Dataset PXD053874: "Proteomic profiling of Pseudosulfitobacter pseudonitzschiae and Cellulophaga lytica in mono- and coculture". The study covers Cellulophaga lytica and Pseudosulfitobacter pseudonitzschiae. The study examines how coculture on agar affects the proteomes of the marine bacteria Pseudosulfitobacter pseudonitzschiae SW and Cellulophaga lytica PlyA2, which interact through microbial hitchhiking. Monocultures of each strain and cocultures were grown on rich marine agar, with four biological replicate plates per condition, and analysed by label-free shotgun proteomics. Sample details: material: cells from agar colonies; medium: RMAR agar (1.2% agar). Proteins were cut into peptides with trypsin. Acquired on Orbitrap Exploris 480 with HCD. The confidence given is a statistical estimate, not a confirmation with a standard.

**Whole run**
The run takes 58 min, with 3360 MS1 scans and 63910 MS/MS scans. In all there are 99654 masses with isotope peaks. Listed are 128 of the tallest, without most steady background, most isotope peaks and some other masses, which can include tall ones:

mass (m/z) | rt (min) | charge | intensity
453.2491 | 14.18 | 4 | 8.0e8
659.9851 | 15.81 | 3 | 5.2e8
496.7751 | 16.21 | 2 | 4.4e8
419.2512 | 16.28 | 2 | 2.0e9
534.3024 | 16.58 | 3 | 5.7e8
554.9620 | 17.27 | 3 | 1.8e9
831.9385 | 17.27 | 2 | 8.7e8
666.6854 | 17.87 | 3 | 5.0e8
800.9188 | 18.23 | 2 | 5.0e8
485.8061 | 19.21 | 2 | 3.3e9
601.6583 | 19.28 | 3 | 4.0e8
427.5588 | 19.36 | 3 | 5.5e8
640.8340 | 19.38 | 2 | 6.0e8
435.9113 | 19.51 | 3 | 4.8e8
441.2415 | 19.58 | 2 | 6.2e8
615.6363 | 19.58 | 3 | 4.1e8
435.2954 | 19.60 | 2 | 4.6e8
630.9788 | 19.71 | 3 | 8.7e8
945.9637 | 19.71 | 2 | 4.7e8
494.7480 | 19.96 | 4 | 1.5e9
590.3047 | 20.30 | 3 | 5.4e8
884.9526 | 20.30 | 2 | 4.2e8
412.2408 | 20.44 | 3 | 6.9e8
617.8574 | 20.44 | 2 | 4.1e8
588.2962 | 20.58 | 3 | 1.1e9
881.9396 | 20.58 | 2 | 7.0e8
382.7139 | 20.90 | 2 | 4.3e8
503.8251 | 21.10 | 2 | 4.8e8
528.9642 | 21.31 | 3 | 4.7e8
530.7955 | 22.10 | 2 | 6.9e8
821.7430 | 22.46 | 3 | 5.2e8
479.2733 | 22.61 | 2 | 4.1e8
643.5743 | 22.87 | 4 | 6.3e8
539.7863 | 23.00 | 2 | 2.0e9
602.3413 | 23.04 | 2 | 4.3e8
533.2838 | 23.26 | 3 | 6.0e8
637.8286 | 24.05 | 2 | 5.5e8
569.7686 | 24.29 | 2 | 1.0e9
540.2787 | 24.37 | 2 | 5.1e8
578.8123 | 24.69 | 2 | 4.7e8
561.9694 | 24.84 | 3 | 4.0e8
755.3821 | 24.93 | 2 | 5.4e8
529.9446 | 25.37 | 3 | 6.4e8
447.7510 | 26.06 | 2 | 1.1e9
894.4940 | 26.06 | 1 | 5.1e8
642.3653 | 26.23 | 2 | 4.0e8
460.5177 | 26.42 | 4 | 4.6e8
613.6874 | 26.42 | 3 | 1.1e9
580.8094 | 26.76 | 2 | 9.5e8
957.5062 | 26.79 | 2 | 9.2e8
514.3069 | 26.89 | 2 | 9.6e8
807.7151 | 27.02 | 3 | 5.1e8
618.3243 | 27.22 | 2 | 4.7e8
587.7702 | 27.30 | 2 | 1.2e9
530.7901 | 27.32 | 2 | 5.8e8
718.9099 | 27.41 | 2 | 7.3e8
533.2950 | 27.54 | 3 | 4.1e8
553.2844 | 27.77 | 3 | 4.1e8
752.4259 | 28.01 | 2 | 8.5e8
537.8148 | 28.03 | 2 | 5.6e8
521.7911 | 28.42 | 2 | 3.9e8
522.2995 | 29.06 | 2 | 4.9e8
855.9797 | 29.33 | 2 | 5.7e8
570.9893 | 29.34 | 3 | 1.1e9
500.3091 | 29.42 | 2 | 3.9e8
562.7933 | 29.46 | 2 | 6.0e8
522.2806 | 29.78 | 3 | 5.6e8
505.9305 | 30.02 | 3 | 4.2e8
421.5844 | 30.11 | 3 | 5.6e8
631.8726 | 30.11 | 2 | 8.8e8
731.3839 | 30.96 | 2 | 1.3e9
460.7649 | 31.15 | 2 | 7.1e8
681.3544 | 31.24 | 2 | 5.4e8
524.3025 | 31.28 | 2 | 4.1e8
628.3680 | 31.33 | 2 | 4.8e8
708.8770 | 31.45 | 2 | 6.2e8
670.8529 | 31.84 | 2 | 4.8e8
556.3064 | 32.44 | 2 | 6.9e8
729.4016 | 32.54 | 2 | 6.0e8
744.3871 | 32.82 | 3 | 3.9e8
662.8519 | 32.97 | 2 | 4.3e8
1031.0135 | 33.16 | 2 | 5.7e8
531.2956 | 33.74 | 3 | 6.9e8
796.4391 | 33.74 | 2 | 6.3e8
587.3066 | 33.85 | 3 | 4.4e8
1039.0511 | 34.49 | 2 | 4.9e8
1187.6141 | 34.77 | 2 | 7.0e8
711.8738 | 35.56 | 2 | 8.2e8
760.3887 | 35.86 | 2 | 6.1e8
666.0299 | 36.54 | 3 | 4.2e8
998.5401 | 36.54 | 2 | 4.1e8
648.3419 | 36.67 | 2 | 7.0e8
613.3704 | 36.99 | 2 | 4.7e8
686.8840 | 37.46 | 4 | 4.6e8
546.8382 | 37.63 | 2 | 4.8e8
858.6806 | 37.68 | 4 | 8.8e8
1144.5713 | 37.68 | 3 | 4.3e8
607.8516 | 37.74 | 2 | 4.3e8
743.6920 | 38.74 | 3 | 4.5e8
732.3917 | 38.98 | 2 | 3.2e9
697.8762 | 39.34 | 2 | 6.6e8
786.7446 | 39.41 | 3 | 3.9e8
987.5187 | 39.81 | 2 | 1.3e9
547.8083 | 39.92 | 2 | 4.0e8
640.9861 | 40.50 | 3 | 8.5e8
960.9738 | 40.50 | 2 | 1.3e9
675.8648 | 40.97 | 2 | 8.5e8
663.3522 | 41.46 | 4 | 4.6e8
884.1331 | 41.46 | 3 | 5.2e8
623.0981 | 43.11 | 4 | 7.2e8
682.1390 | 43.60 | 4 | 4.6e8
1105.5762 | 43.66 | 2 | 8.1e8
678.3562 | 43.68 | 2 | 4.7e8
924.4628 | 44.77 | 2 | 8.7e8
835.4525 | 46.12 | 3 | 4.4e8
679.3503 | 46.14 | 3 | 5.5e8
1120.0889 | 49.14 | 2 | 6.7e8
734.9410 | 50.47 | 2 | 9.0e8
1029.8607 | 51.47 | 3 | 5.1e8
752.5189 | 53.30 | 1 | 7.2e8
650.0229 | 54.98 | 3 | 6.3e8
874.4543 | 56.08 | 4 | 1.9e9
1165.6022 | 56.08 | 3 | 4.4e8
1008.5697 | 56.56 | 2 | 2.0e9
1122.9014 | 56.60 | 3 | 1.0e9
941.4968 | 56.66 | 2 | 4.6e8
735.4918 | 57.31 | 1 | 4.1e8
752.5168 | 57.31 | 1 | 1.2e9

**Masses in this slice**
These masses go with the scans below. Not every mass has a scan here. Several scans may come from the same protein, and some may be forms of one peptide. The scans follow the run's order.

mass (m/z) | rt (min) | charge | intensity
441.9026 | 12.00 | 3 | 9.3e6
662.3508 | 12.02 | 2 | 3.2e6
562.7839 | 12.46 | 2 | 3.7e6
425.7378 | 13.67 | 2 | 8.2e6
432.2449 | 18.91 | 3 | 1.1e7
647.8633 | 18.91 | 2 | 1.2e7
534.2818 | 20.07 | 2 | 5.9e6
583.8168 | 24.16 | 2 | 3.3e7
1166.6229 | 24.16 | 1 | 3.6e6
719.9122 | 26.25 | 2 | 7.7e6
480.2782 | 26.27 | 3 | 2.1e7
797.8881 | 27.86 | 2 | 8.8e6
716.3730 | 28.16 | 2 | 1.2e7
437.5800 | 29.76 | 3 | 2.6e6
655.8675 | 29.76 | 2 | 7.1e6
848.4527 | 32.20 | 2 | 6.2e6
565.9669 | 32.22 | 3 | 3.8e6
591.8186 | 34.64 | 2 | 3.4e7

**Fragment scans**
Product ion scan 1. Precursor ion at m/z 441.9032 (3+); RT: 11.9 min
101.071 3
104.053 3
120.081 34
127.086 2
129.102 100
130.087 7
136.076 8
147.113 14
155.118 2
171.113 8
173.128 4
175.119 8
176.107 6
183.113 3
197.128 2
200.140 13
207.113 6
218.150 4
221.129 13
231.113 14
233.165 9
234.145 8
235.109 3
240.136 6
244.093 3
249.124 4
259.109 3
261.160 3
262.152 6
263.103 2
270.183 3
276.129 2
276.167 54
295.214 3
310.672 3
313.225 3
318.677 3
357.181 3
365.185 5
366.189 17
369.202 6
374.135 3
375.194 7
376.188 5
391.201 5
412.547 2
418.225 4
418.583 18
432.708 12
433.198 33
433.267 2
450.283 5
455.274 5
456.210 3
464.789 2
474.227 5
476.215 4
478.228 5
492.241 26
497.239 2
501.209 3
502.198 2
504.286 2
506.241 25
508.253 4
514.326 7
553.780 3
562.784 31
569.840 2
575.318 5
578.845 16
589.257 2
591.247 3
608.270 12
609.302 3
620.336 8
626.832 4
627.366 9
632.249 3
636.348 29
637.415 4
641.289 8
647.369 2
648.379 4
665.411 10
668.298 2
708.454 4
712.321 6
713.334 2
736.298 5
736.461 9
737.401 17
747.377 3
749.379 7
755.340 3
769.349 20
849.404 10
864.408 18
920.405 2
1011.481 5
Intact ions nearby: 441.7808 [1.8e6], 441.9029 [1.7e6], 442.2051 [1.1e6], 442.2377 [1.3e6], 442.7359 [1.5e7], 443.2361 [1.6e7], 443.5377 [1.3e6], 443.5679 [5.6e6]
Best match: AKLFDEKTDTR
Confidence: 0.99
Explained peaks:
120.08	imm. F
175.12	y1
183.11	b2-17
200.14	b2
276.17	y2
295.21	b3-18
310.67	y5^2
313.23	b3
366.19	y6-18^2
375.19	y6^2
376.19	int LFD
418.23	y10^3
432.71	y7^2
474.23	y4-18
492.24	y4
497.24	y8-18^2
506.24	y8^2
553.78	y9-18^2
562.78	y9^2
575.32	b5
620.34	y5
626.83	y10^2
749.38	y6
864.41	y7
1011.48	y8

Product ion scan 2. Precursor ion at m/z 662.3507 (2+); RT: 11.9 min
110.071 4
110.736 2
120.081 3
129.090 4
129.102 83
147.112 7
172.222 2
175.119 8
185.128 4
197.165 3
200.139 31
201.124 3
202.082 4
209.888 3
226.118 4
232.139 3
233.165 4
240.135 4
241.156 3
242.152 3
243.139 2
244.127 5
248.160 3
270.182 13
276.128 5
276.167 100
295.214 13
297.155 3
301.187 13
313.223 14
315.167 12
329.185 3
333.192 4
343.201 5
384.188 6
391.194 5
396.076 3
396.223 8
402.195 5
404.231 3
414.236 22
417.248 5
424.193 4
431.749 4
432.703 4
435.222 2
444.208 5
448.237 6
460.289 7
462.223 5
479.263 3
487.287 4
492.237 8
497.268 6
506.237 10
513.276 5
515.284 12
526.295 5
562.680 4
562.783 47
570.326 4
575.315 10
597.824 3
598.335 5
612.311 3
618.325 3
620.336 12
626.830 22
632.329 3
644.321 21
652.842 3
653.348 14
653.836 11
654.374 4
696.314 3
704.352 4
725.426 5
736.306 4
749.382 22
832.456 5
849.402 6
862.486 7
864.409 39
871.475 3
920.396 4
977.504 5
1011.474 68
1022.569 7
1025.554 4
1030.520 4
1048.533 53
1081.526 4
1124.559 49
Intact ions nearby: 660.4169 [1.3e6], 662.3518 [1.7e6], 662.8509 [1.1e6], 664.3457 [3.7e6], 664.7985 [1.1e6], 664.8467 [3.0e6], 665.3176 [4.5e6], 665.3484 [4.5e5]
Same neutral mass as scan 1, at another charge and at about the same time. Recurring here: that scan's y5, y6, y7, y7^2, y8, y8^2, y9^2 and y10^2.
Best match: AKLFDEKTDTR
Confidence: 0.99
Explained peaks:
120.08	imm. F
175.12	y1
200.14	b2
276.17	y2
295.21	b3-18
313.22	b3
391.19	y3
424.19	y7-17^2
432.70	y7^2
460.29	b4
492.24	y4
506.24	y8^2
562.78	y9^2
575.32	b5
620.34	y5
626.83	y10^2
653.35	precursor-18^2
653.84	precursor-17^2
749.38	y6
832.46	b7
864.41	y7
1011.47	y8
1030.52	b9-18
1048.53	b9
1124.56	y9

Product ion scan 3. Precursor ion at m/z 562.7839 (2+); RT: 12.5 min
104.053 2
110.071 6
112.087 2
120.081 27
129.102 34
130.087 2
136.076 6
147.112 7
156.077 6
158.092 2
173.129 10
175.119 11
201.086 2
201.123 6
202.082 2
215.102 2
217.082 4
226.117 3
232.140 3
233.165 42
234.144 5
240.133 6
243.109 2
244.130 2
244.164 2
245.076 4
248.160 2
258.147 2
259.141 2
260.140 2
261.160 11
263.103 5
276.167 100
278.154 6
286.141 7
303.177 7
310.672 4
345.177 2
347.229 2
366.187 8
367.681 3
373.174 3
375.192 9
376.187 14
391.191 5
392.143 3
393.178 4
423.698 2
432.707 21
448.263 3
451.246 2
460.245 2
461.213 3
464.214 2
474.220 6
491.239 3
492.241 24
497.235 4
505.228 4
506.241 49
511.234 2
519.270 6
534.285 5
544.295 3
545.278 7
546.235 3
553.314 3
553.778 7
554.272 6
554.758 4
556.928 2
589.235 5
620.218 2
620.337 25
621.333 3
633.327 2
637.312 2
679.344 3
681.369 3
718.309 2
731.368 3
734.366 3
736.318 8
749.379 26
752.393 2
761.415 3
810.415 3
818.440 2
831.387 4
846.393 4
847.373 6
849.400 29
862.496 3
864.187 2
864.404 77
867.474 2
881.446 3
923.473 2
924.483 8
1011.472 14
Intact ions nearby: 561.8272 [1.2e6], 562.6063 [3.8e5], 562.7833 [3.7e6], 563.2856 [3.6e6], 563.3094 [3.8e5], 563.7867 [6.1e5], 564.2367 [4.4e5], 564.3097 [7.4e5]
Relative to scan 2, the neutral mass is about 199.13 Da lighter. Shared peaks include that scan's y3, y4, y5, y6, y7, y7^2, y8 and y8^2. Shifted by that mass: that scan's b4 to 261.16 (b2 here), b5 to 376.19 (b3 here), b7 to 633.33 (b5 here), b9 to 849.40 (b7 here).
Best match: LFDEKTDTR
Confidence: 0.99
Explained peaks:
112.09	imm. R-17
120.08	imm. F
158.09	y1-17
175.12	y1
217.08	int TD
233.17	a2
240.13	int EK-18
245.08	int DE
258.15	int EK
259.14	y2-17
261.16	b2
263.10	int FD
276.17	y2
310.67	y5^2
345.18	int KTD
366.19	y6-18^2
373.17	int DEK
375.19	y6^2
376.19	b3
391.19	y3
392.14	int FDE
423.70	y7-18^2
432.71	y7^2
474.22	int DEKT
492.24	y4
497.24	y8-18^2
505.23	b4
506.24	y8^2
553.78	precursor-18^2
554.27	precursor-17^2
620.34	y5
633.33	b5
731.37	y6-18
734.37	b6
749.38	y6
831.39	b7-18
846.39	y7-18
847.37	y7-17
849.40	b7
864.40	y7
1011.47	y8

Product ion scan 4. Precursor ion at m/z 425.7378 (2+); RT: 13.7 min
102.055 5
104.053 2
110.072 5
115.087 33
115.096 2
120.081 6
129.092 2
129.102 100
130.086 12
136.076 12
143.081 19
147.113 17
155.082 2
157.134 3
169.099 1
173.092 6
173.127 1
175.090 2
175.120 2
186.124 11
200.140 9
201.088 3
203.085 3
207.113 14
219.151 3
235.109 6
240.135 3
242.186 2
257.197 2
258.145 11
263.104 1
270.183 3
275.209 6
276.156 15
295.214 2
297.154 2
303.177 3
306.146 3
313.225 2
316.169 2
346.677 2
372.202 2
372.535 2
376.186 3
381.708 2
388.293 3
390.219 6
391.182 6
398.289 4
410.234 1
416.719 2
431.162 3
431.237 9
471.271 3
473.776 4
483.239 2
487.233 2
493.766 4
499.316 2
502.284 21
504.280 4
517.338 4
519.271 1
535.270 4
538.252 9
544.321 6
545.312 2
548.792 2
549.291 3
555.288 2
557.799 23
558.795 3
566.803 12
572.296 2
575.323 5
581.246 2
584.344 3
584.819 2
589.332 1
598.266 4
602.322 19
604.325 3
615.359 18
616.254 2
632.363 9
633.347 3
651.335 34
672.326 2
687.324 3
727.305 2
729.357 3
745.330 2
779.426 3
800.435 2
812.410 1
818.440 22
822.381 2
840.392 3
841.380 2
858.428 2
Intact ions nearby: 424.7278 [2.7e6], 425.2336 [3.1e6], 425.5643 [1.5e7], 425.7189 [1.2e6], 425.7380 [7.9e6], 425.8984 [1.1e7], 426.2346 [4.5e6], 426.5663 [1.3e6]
Against scan 2, this peptide measures about 473.23 Da lighter. Shared peaks include that scan's b2, b3 and b5. Shifted by that mass: scan 2's y5 to 147.11 (y1 here), y6 to 276.16 (y2 here), y7 to 391.18 (y3 here), y8 to 538.25 (y4 here), y9 to 651.34 (y5 here).
Best match: AKLFDEK
Confidence: 0.99
Explained peaks:
102.06	imm. E
120.08	imm. F
129.10	y1-18
130.09	y1-17
147.11	y1
200.14	b2
258.15	y2-18
276.16	y2
295.21	b3-18
313.23	b3
376.19	int LFD
381.71	y6-17^2
390.22	y6^2
391.18	y3
504.28	int KLFD
538.25	y4
575.32	b5
651.34	y5
779.43	y6
Another precursor seems to contribute: AYAIQAGR (2+), giving y1 175.12, b2 235.11, y3 303.18, b3 306.15, y4 431.24, y5 544.32, y6 615.36

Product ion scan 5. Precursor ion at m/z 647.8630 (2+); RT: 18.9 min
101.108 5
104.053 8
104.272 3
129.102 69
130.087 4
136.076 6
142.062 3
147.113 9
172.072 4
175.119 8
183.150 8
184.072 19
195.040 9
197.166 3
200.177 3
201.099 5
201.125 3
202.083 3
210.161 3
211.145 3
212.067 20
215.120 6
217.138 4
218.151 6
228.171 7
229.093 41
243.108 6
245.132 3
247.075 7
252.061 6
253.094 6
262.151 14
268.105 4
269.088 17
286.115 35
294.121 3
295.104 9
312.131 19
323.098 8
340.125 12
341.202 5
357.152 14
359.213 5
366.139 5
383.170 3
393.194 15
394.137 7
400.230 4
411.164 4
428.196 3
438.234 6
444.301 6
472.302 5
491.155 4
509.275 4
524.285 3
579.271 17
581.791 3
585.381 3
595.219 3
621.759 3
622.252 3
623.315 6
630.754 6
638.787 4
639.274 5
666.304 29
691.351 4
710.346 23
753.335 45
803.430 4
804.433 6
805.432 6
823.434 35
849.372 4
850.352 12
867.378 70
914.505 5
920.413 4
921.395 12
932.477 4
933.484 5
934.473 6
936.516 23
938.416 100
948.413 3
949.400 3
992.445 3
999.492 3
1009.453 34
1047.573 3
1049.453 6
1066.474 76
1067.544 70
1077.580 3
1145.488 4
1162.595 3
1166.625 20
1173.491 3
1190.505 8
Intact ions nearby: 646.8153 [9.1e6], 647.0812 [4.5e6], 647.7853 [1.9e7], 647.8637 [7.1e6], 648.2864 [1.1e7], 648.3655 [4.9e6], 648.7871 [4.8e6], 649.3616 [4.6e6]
Best match: KVMIISNAGYAK
Confidence: 0.99
Explained peaks:
101.11	a1
104.05	imm. M
129.10	y1-18
130.09	y1-17
136.08	imm. Y
147.11	y1
200.18	a2
201.13	y2-17
210.16	b2-18
211.15	b2-17
218.15	y2
228.17	b2
243.11	int NAG
341.20	b3-18
359.21	b3
438.23	y4
444.30	a4
472.30	b4
509.28	y5
585.38	b5
623.32	y6
710.35	y7
805.43	y8-18
823.43	y8
914.51	b9
936.52	y9
1067.54	y10
1077.58	b10
1166.63	y11
Another precursor seems to contribute: NNGAANSSWMSR (2+), giving y1 175.12, b2 229.09, y2 262.15, b3 286.12, b4 357.15, y3 393.19, y4 579.27, y5 666.30, y6 753.34, y7 867.38, y8 938.42, y9 1009.45, y10 1066.47

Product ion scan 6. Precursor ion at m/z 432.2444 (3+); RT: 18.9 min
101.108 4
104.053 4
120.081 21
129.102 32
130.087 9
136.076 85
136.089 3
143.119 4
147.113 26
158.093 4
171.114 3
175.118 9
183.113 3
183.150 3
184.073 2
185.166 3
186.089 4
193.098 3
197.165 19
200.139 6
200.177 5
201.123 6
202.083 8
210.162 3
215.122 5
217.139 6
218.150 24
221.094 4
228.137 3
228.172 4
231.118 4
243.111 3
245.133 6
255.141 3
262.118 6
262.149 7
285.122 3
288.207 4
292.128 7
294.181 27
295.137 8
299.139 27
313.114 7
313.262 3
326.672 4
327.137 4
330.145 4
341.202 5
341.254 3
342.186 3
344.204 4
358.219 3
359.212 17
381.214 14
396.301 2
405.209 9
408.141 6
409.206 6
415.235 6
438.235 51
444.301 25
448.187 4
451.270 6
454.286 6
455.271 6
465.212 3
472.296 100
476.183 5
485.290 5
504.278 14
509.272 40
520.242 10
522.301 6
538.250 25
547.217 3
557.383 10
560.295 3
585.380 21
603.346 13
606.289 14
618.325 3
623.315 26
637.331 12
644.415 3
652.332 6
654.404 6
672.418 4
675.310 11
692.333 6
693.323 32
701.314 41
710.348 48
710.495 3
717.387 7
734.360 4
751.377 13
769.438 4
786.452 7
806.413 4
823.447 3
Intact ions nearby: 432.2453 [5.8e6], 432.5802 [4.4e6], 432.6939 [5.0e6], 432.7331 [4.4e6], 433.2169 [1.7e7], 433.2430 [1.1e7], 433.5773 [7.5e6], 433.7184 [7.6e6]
The same neutral mass as scan 5, at another charge and at about the same time. Shared peaks include scan 5's b4, b5, y1, y2, y4, y5, y6 and y7.
Best match: KVMIISNAGYAK
Confidence: 0.99
Explained peaks:
101.11	a1
104.05	imm. M
129.10	y1-18
130.09	y1-17
136.08	imm. Y
147.11	y1
158.09	int NA-28
184.07	int SN-18
186.09	int NA
193.10	int GY-28
200.14	y2-18
200.18	a2
201.12	y2-17
202.08	int SN
210.16	b2-18
217.14	int MI-28
218.15	y2
221.09	int GY
228.14	b4-17^2
228.17	b2
231.12	int VM
243.11	int NAG
245.13	int MI
255.14	y5^2
292.13	int AGY
341.20	b3-18
342.19	b3-17
358.22	int MII
359.21	b3
381.21	y3
438.24	y4
444.30	a4
454.29	b4-18
455.27	b4-17
472.30	b4
509.27	y5
557.38	a5
585.38	b5
606.29	y6-17
623.32	y6
644.42	a6
654.40	b6-18
672.42	b6
692.33	y7-18
693.32	y7-17
710.35	y7
786.45	b7
806.41	y8-17
Another precursor seems to contribute: FNVVTER (2+), giving y1 175.12, b2 262.12, y3 405.21, y4 504.28, y5 603.35, y6 717.39

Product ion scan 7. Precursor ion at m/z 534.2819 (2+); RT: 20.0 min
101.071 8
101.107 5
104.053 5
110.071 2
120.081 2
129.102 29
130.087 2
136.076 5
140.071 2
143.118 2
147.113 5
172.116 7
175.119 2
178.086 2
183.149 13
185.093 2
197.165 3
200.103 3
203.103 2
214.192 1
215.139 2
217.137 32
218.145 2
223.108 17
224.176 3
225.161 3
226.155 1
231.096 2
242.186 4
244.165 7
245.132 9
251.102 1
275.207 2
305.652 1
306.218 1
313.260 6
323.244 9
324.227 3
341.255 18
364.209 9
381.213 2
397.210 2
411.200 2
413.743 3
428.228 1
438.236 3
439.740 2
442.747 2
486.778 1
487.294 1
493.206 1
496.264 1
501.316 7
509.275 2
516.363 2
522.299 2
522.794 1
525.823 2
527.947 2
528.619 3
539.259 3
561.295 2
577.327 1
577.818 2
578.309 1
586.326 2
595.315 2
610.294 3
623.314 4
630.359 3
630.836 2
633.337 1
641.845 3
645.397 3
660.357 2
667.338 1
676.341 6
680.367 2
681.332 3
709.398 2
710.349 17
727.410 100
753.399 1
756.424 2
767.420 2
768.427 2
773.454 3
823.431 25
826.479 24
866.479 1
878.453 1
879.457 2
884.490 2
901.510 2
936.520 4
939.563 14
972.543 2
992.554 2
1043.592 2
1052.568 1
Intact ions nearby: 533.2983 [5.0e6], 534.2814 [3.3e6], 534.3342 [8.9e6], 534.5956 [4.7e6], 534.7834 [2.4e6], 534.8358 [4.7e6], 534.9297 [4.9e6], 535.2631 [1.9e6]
Compared with scan 6, this peptide measures about 227.16 Da lighter. Shared peaks include scan 6's y1, y3, y4, y5, y6 and y7. Shifted by that mass: that scan's b4 to 245.13 (b2 here).
Best match: MIISNAGYAK
Confidence: 0.99
Explained peaks:
101.11	imm. K
104.05	imm. M
129.10	y1-18
130.09	y1-17
136.08	imm. Y
147.11	y1
217.14	a2
245.13	b2
381.21	y3
438.24	y4
509.28	y5
623.31	y6
710.35	y7
823.43	y8
936.52	y9

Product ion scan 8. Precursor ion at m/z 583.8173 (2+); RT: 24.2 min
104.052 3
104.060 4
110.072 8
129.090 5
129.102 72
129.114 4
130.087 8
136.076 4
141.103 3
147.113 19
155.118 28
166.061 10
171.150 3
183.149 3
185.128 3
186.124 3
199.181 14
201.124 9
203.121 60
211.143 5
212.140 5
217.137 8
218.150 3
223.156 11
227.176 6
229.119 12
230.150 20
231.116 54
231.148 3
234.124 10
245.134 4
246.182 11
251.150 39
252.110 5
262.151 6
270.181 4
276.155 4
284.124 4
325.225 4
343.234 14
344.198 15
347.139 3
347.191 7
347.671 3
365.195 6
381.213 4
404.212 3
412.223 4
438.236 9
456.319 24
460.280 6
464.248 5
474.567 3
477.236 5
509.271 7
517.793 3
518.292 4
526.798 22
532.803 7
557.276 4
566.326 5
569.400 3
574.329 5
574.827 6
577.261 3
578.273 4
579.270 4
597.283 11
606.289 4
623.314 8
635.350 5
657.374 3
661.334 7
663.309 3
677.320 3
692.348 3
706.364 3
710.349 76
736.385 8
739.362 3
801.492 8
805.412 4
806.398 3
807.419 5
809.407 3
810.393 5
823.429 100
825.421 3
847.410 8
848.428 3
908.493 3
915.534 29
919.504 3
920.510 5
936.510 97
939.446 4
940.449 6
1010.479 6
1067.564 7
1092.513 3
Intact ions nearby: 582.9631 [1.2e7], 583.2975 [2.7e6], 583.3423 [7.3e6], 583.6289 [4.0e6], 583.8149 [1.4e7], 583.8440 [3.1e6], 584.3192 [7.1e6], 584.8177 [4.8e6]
Relative to scan 7, the neutral mass is about 99.07 Da heavier. Shared peaks include scan 7's y1, y3, y4, y5, y6, y7, y8 and y9. Shifted by that mass: that scan's b2 to 344.20 (b3 here).
Best match: VMIISNAGYAK
Confidence: 0.99
Explained peaks:
104.05	imm. M
129.10	y1-18
130.09	y1-17
136.08	imm. Y
147.11	y1
199.18	int II-28
201.12	y2-17
203.12	a2
217.14	int MI-28
218.15	y2
227.18	int II
231.12	b2
245.13	int MI
344.20	b3
381.21	y3
412.22	y8^2
438.24	y4
509.27	y5
606.29	y6-17
623.31	y6
692.35	y7-18
710.35	y7
805.41	y8-18
806.40	y8-17
823.43	y8
936.51	y9
1067.56	y10

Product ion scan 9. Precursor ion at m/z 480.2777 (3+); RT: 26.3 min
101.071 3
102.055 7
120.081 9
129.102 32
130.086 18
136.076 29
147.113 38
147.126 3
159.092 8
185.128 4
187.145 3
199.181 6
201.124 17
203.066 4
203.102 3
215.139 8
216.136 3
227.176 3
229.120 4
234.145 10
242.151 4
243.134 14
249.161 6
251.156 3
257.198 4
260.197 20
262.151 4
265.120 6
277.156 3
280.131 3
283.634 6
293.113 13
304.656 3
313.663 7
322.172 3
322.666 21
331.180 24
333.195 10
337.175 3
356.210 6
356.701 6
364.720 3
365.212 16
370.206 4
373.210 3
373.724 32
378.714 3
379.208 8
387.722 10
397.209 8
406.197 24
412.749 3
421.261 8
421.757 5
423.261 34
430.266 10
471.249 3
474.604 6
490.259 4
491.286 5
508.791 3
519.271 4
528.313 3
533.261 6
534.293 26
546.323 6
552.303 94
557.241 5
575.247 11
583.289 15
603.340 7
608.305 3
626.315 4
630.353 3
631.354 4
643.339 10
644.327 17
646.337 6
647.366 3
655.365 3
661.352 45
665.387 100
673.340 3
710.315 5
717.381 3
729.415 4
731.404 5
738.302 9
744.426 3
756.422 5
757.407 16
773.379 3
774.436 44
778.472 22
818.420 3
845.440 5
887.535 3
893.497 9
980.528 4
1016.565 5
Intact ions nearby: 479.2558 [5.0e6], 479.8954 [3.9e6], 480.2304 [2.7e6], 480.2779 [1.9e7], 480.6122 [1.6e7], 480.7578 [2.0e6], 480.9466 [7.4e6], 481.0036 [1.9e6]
Best match: KKTTSDLLEYIK
Confidence: 0.99
Explained peaks:
102.06	imm. E
129.10	b2^2
130.09	y1-17
136.08	imm. Y
147.11	y1
199.18	int LL-28
201.12	int DL-28
203.07	int SD
203.10	int TT
215.14	int LE-28
227.18	int LL
229.12	int DL
243.13	int LE
249.16	int YI-28
257.20	b2
260.20	y2
265.12	int EY-28
277.16	int YI
293.11	int EY
322.17	b6-18^2
322.67	b6-17^2
331.18	b6^2
333.20	y5^2
378.71	b7-18^2
379.21	b7-17^2
387.72	b7^2
406.20	int LEY
423.26	y3
471.25	int DLLE
474.60	precursor-17^3
528.31	b5-18
534.29	y4-18
546.32	b5
552.30	y4
643.34	b6-18
644.33	b6-17
661.35	b6
665.39	y5
756.42	b7-18
757.41	b7-17
774.44	b7
778.47	y6
893.50	y7
980.53	y8
1016.57	b9

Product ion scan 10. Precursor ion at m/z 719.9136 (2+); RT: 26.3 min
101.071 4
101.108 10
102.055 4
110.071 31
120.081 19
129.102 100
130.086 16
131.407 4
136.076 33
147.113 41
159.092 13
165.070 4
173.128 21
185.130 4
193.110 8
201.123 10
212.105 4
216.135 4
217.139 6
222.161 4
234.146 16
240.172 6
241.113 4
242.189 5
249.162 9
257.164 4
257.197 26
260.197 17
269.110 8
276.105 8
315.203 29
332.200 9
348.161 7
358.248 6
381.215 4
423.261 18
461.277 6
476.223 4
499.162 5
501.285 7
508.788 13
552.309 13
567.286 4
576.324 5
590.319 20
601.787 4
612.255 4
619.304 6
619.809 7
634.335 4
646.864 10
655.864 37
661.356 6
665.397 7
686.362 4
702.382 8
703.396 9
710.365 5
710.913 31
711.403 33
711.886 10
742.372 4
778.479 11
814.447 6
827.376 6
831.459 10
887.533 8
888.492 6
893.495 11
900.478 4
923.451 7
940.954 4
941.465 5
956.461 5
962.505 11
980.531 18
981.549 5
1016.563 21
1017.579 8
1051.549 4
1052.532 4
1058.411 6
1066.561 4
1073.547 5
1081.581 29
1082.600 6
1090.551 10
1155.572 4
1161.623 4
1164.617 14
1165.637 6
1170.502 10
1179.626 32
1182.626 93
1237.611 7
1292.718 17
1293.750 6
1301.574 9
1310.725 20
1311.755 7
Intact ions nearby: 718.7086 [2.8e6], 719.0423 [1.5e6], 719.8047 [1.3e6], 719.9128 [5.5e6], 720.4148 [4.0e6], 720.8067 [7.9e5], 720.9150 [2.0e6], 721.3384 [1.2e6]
The same neutral mass as scan 9, in a different charge state and at about the same time. Recurring here: that scan's y1, y2, y3, y4, y5, y6, y7 and y8.
Best match: KKTTSDLLEYIK
Confidence: 0.99
Explained peaks:
101.11	a1
102.06	imm. E
129.10	y1-18
130.09	y1-17
136.08	imm. Y
147.11	y1
240.17	b2-17
242.19	y2-18
257.20	b2
260.20	y2
358.25	b3
423.26	y3
508.79	b9^2
552.31	y4
590.32	b10^2
646.86	b11^2
655.86	y11^2
661.36	b6
665.40	y5
710.91	precursor-18^2
711.40	precursor-17^2
778.48	y6
887.53	b8
893.50	y7
962.51	y8-18
980.53	y8
1016.56	b9
1081.58	y9
1161.62	b10-18
1164.62	y10-18
1179.63	b10
1182.63	y10
1292.72	b11
1310.73	y11

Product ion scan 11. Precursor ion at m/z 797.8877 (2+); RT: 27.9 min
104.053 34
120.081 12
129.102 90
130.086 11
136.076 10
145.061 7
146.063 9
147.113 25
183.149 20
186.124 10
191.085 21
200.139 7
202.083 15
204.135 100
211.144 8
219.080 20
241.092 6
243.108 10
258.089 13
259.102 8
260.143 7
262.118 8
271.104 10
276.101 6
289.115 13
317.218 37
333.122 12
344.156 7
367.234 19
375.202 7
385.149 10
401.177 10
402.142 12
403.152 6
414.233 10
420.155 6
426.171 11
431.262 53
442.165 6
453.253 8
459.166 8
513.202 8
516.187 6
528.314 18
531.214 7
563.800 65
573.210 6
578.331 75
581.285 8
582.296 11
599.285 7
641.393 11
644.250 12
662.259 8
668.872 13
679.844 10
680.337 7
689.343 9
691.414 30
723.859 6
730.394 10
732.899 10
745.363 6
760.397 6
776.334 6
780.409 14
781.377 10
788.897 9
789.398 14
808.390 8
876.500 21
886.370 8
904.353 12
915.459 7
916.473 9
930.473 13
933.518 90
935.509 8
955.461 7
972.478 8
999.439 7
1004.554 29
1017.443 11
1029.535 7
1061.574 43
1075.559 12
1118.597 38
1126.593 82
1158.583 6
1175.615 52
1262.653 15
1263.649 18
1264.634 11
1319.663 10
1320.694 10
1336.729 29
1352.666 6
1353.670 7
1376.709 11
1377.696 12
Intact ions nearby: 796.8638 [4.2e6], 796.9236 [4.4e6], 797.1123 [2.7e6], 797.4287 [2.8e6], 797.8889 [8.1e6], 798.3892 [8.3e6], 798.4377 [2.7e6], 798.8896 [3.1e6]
Best match: MSGGSGGGAGGQIFNIGK
Confidence: 0.99
Explained peaks:
104.05	imm. M
120.08	imm. F
129.10	y1-18
130.09	y1-17
145.06	int SG
147.11	y1
186.12	y2-18
191.09	a2
202.08	int SGG
204.14	y2
219.08	b2
243.11	int GGQ
258.09	b3-18
259.10	int GGSG
262.12	int FN
276.10	b3
289.12	int SGGS
317.22	y3
333.12	b4
375.20	int IFN
402.14	b5-18
414.23	y4-17
420.16	b5
431.26	y4
459.17	b6-18
516.19	b7-18
573.21	b8-18
578.33	y5
644.25	b9-18
662.26	b9
679.84	y16-18^2
680.34	y16-17^2
691.41	y6
723.86	y17-17^2
876.50	y8
904.35	b12
933.52	y9
999.44	b13-18
1004.55	y10
1017.44	b13
1061.57	y11
1118.60	y12
1158.58	y13-17
1175.62	y13
1262.65	y14
1263.65	y14 13C
1319.66	y15

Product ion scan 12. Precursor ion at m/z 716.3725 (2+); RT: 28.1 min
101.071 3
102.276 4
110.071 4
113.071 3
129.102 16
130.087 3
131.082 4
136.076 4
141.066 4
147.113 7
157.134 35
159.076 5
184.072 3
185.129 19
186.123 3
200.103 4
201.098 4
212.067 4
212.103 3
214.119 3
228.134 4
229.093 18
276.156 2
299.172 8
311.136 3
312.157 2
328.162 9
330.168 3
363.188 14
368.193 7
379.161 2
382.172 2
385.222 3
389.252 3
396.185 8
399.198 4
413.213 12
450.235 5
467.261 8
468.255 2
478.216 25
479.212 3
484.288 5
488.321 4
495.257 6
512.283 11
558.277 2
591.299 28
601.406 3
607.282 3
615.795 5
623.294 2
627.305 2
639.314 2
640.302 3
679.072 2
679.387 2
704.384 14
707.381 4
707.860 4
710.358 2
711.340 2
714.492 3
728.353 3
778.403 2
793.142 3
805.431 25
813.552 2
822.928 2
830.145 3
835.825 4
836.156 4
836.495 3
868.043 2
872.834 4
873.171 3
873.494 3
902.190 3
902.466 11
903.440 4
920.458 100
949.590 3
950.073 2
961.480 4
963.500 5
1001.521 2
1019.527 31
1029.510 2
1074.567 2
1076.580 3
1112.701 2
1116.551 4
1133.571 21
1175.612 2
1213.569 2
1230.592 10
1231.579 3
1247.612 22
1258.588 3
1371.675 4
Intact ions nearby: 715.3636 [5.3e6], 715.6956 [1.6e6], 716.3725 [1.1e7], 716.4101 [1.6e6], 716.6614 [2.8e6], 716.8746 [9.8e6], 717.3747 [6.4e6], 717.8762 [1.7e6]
Best match: ALNNVDTIIDSEK
Confidence: 0.99
Explained peaks:
129.10	y1-18
130.09	y1-17
147.11	y1
157.13	a2
185.13	b2
186.12	int NV-28
201.10	int NN-28
214.12	int NV
228.13	int LN
229.09	int NN
276.16	y2
299.17	b3
312.16	int DTI-18
328.16	int NNV
330.17	int DTI
363.19	y3
385.22	a4
396.19	b4-17
413.21	b4
478.22	y4
484.29	a5
495.26	b5-17
512.28	b5
591.30	y5
615.80	y11-17^2
627.31	b6
704.38	y6
707.86	precursor-17^2
728.35	b7
805.43	y7
903.44	y8-17
920.46	y8
1001.52	y9-18
1019.53	y9
1116.55	y10-17
1133.57	y10
1230.59	y11-17
1247.61	y11

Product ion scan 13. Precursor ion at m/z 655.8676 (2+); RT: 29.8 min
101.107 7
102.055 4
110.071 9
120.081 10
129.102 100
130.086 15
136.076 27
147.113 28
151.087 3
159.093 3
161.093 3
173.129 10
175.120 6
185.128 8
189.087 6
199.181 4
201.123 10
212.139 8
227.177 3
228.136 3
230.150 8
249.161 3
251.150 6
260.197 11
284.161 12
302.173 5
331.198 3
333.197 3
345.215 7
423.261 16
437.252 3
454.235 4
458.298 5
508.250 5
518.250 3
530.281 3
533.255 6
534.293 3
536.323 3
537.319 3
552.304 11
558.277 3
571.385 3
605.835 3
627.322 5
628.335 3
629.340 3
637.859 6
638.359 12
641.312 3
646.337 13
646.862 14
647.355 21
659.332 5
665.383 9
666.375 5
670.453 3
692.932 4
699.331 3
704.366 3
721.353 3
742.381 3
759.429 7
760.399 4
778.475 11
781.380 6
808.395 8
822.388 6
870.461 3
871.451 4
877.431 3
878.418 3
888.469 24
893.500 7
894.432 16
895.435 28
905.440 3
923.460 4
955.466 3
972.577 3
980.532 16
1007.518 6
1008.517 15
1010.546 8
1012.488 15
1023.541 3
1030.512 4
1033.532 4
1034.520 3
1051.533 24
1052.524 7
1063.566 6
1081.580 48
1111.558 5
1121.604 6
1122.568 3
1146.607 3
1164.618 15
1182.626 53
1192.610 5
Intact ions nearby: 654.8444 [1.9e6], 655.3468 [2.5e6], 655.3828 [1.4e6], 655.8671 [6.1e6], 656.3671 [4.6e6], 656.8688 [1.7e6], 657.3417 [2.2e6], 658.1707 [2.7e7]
Against scan 9, the neutral mass is about 128.09 Da lighter. Recurring here: scan 9's y2, y3, y4, y5, y5^2, y6, y7 and y8. Shifted by that mass: scan 9's b6 to 533.26 (b5 here), b7 to 646.34 (b6 here), b9 to 888.47 (b8 here).
Best match: KTTSDLLEYIK
Confidence: 0.99
Explained peaks:
101.11	a1
102.06	imm. E
129.10	y1-18
130.09	y1-17
136.08	imm. Y
147.11	y1
161.09	int TS-28
189.09	int TS
199.18	int LL-28
212.14	b2-18
227.18	int LL
230.15	b2
260.20	y2
331.20	b3
333.20	y5^2
423.26	y3
533.26	b5
534.29	y4-18
552.30	y4
628.34	b6-18
646.34	b6
646.86	precursor-18^2
647.36	precursor-17^2
665.38	y5
759.43	b7
778.48	y6
870.46	b8-18
888.47	b8
893.50	y7
980.53	y8
1023.54	a9
1051.53	b9
1063.57	y9-18
1081.58	y9
1146.61	b10-18
1164.62	b10
1182.63	y10

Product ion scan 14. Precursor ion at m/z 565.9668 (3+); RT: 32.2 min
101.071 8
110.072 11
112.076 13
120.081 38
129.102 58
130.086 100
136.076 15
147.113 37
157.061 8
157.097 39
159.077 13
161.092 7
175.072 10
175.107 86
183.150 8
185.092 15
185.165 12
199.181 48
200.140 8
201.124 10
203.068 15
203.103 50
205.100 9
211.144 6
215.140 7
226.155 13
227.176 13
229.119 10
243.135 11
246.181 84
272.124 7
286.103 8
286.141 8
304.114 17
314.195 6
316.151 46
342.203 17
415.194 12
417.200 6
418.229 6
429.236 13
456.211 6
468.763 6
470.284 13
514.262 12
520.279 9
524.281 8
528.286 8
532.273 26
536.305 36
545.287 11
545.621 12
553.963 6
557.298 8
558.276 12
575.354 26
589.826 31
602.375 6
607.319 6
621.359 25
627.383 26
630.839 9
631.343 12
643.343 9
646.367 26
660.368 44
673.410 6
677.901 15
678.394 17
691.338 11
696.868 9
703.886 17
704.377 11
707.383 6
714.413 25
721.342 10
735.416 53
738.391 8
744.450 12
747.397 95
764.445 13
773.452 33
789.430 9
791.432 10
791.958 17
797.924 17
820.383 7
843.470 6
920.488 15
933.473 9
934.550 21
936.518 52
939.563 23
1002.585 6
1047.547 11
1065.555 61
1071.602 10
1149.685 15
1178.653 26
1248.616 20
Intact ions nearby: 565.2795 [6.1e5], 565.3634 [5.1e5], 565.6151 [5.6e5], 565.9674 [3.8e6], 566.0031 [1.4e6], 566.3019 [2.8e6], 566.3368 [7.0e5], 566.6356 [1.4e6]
Best match: TTSDLLEYIKNGDVK
Confidence: 0.99
Explained peaks:
129.10	y1-18
130.09	y1-17
136.08	imm. Y
147.11	y1
175.07	int SD-28
175.11	a2
185.09	b2-18
199.18	int LL-28
201.12	int DL-28
203.07	int SD
203.10	b2
215.14	int LE-28
227.18	int LL
229.12	int DL
243.14	int LE
246.18	y2
272.12	b3-18
286.10	int TSD-18
304.11	int TSD
316.15	int SDL
342.20	int DLL
415.19	int KNGD
417.20	int TSDL
418.23	y4
429.24	int SDLL
468.76	y8^2
514.26	y5-18
524.28	y9-18^2
532.27	y5
589.83	y10^2
643.34	y6-17
646.37	y11^2
660.37	y6
703.89	y12^2
738.39	y13-18^2
747.40	y13^2
773.45	y7
797.92	y14^2
936.52	y8
1047.55	y9-18
1065.56	y9
1178.65	y10

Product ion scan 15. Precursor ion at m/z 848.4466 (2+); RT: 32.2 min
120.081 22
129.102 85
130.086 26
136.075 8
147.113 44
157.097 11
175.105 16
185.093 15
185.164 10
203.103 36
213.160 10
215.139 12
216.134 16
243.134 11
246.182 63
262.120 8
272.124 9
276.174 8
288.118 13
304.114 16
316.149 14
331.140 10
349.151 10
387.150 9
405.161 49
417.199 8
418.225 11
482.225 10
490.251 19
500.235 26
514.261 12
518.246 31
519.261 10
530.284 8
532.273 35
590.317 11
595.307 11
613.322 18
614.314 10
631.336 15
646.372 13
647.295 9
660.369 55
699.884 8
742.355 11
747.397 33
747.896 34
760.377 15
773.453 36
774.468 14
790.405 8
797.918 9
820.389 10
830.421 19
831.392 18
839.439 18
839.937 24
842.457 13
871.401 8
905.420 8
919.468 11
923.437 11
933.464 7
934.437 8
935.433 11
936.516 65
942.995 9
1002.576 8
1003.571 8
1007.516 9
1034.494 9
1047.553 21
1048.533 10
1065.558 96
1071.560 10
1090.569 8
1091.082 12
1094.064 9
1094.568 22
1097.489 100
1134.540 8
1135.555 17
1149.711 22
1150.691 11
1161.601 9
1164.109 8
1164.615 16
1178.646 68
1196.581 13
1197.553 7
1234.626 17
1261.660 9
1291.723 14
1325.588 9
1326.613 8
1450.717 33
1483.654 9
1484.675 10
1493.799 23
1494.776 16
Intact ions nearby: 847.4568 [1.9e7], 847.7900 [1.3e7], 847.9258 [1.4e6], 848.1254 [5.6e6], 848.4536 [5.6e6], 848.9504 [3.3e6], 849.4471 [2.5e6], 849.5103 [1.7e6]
Same neutral mass as scan 14, at another charge and at about the same time. The peaks in common include scan 14's y6, y7, y8, y9, y10, y11^2, y13^2 and y14^2.
Best match: TTSDLLEYIKNGDVK
Confidence: 0.99
Explained peaks:
129.10	y1-18
130.09	y1-17
136.08	imm. Y
147.11	y1
185.09	b2-18
203.10	b2
215.14	int LE-28
243.13	int LE
246.18	y2
272.12	b3-18
304.11	int TSD
316.15	int SDL
387.15	b4-18
405.16	b4
417.20	int TSDL
418.23	y4
490.25	a5
500.24	b5-18
514.26	y5-18
518.25	b5
532.27	y5
613.32	b6-18
631.34	b6
646.37	y11^2
660.37	y6
747.40	y13^2
747.90	y13^2 13C
760.38	b7
773.45	y7
797.92	y14^2
839.44	precursor-18^2
839.94	precursor-17^2
905.42	b8-18
923.44	b8
936.52	y8
1047.55	y9-18
1048.53	y9-17
1065.56	y9
1164.62	b10
1178.65	y10
1291.72	y11
1450.72	b13
1493.80	y13

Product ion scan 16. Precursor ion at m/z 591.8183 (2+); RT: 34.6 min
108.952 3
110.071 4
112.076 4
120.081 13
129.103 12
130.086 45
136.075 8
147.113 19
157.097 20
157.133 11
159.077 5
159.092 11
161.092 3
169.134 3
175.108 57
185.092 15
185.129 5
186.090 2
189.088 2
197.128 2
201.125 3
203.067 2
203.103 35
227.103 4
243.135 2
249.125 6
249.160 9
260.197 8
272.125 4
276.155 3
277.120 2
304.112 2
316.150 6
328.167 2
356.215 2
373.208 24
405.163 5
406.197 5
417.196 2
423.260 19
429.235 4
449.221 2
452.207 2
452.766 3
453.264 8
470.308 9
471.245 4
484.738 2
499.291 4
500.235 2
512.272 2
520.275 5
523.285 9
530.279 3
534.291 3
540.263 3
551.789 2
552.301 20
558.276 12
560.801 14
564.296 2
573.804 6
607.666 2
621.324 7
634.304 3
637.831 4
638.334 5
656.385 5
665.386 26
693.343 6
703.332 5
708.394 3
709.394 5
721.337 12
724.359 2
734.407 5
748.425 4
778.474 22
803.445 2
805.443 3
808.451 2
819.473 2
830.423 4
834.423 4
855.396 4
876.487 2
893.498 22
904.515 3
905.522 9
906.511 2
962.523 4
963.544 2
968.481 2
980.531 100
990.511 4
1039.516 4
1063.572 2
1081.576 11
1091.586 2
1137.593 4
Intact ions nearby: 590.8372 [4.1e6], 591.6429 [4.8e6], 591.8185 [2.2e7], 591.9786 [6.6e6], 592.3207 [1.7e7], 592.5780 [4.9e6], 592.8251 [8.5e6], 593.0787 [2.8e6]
Compared with scan 13, this peptide measures about 128.10 Da lighter. Shared peaks include that scan's y2, y3, y4, y5, y6, y7, y8 and y9. Shifted by that mass: that scan's b3 to 203.10 (b2 here), b5 to 405.16 (b4 here).
Best match: TTSDLLEYIK
Confidence: 0.99
Explained peaks:
129.10	y1-18
130.09	y1-17
136.08	imm. Y
147.11	y1
161.09	int TS-28
175.11	a2
185.09	b2-18
189.09	int TS
203.07	int SD
203.10	b2
243.14	int LE
260.20	y2
272.13	b3-18
304.11	int TSD
316.15	int SDL
356.22	int LLE
405.16	b4
406.20	int LEY
417.20	int TSDL
423.26	y3
429.24	int SDLL
471.25	int DLLE
500.24	b5-18
534.29	y4-18
552.30	y4
665.39	y5
778.47	y6
893.50	y7
962.52	y8-18
980.53	y8
1063.57	y9-18
1081.58	y9
Another precursor seems to contribute: LAWQHFNAAITFPEK (3+), giving b2 185.13, y2 276.16, y3 373.21, y4 520.28, y5 621.32, y6 734.41, y7 805.44, y8 876.49, b9 1039.52, y10 1137.59

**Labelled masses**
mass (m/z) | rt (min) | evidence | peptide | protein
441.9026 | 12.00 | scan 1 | AKLFDEKTDTR | ftsH
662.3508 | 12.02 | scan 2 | AKLFDEKTDTR | ftsH
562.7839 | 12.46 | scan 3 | LFDEKTDTR | ftsH
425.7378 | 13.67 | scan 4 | AKLFDEK | ftsH
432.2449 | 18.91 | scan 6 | KVMIISNAGYAK | ftsH
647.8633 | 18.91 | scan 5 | KVMIISNAGYAK | ftsH
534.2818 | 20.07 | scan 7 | MIISNAGYAK | ftsH
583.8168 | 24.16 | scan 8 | VMIISNAGYAK | ftsH
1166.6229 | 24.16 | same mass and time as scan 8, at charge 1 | VMIISNAGYAK | ftsH
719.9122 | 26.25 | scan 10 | KKTTSDLLEYIK | ftsH
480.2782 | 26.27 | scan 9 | KKTTSDLLEYIK | ftsH
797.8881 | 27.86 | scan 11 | MSGGSGGGAGGQIFNIGK | ftsH
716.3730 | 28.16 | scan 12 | ALNNVDTIIDSEK | ftsH
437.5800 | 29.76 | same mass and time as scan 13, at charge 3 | KTTSDLLEYIK | ftsH
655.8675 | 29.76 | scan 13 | KTTSDLLEYIK | ftsH
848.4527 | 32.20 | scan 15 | TTSDLLEYIKNGDVK | ftsH
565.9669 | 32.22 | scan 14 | TTSDLLEYIKNGDVK | ftsH
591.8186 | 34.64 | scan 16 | TTSDLLEYIK | ftsH

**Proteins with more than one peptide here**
- Scans 1, 2, 3, 4, 5, 6, 7, 8, 9, 10, 11, 12, 13, 14, 15 and 16: 12 peptides of ATP-dependent zinc metalloprotease FtsH (ftsH, F0RAL5). These scans cover residues 43-71, 121-133, 162-179 and 182-192 of its 660 residues.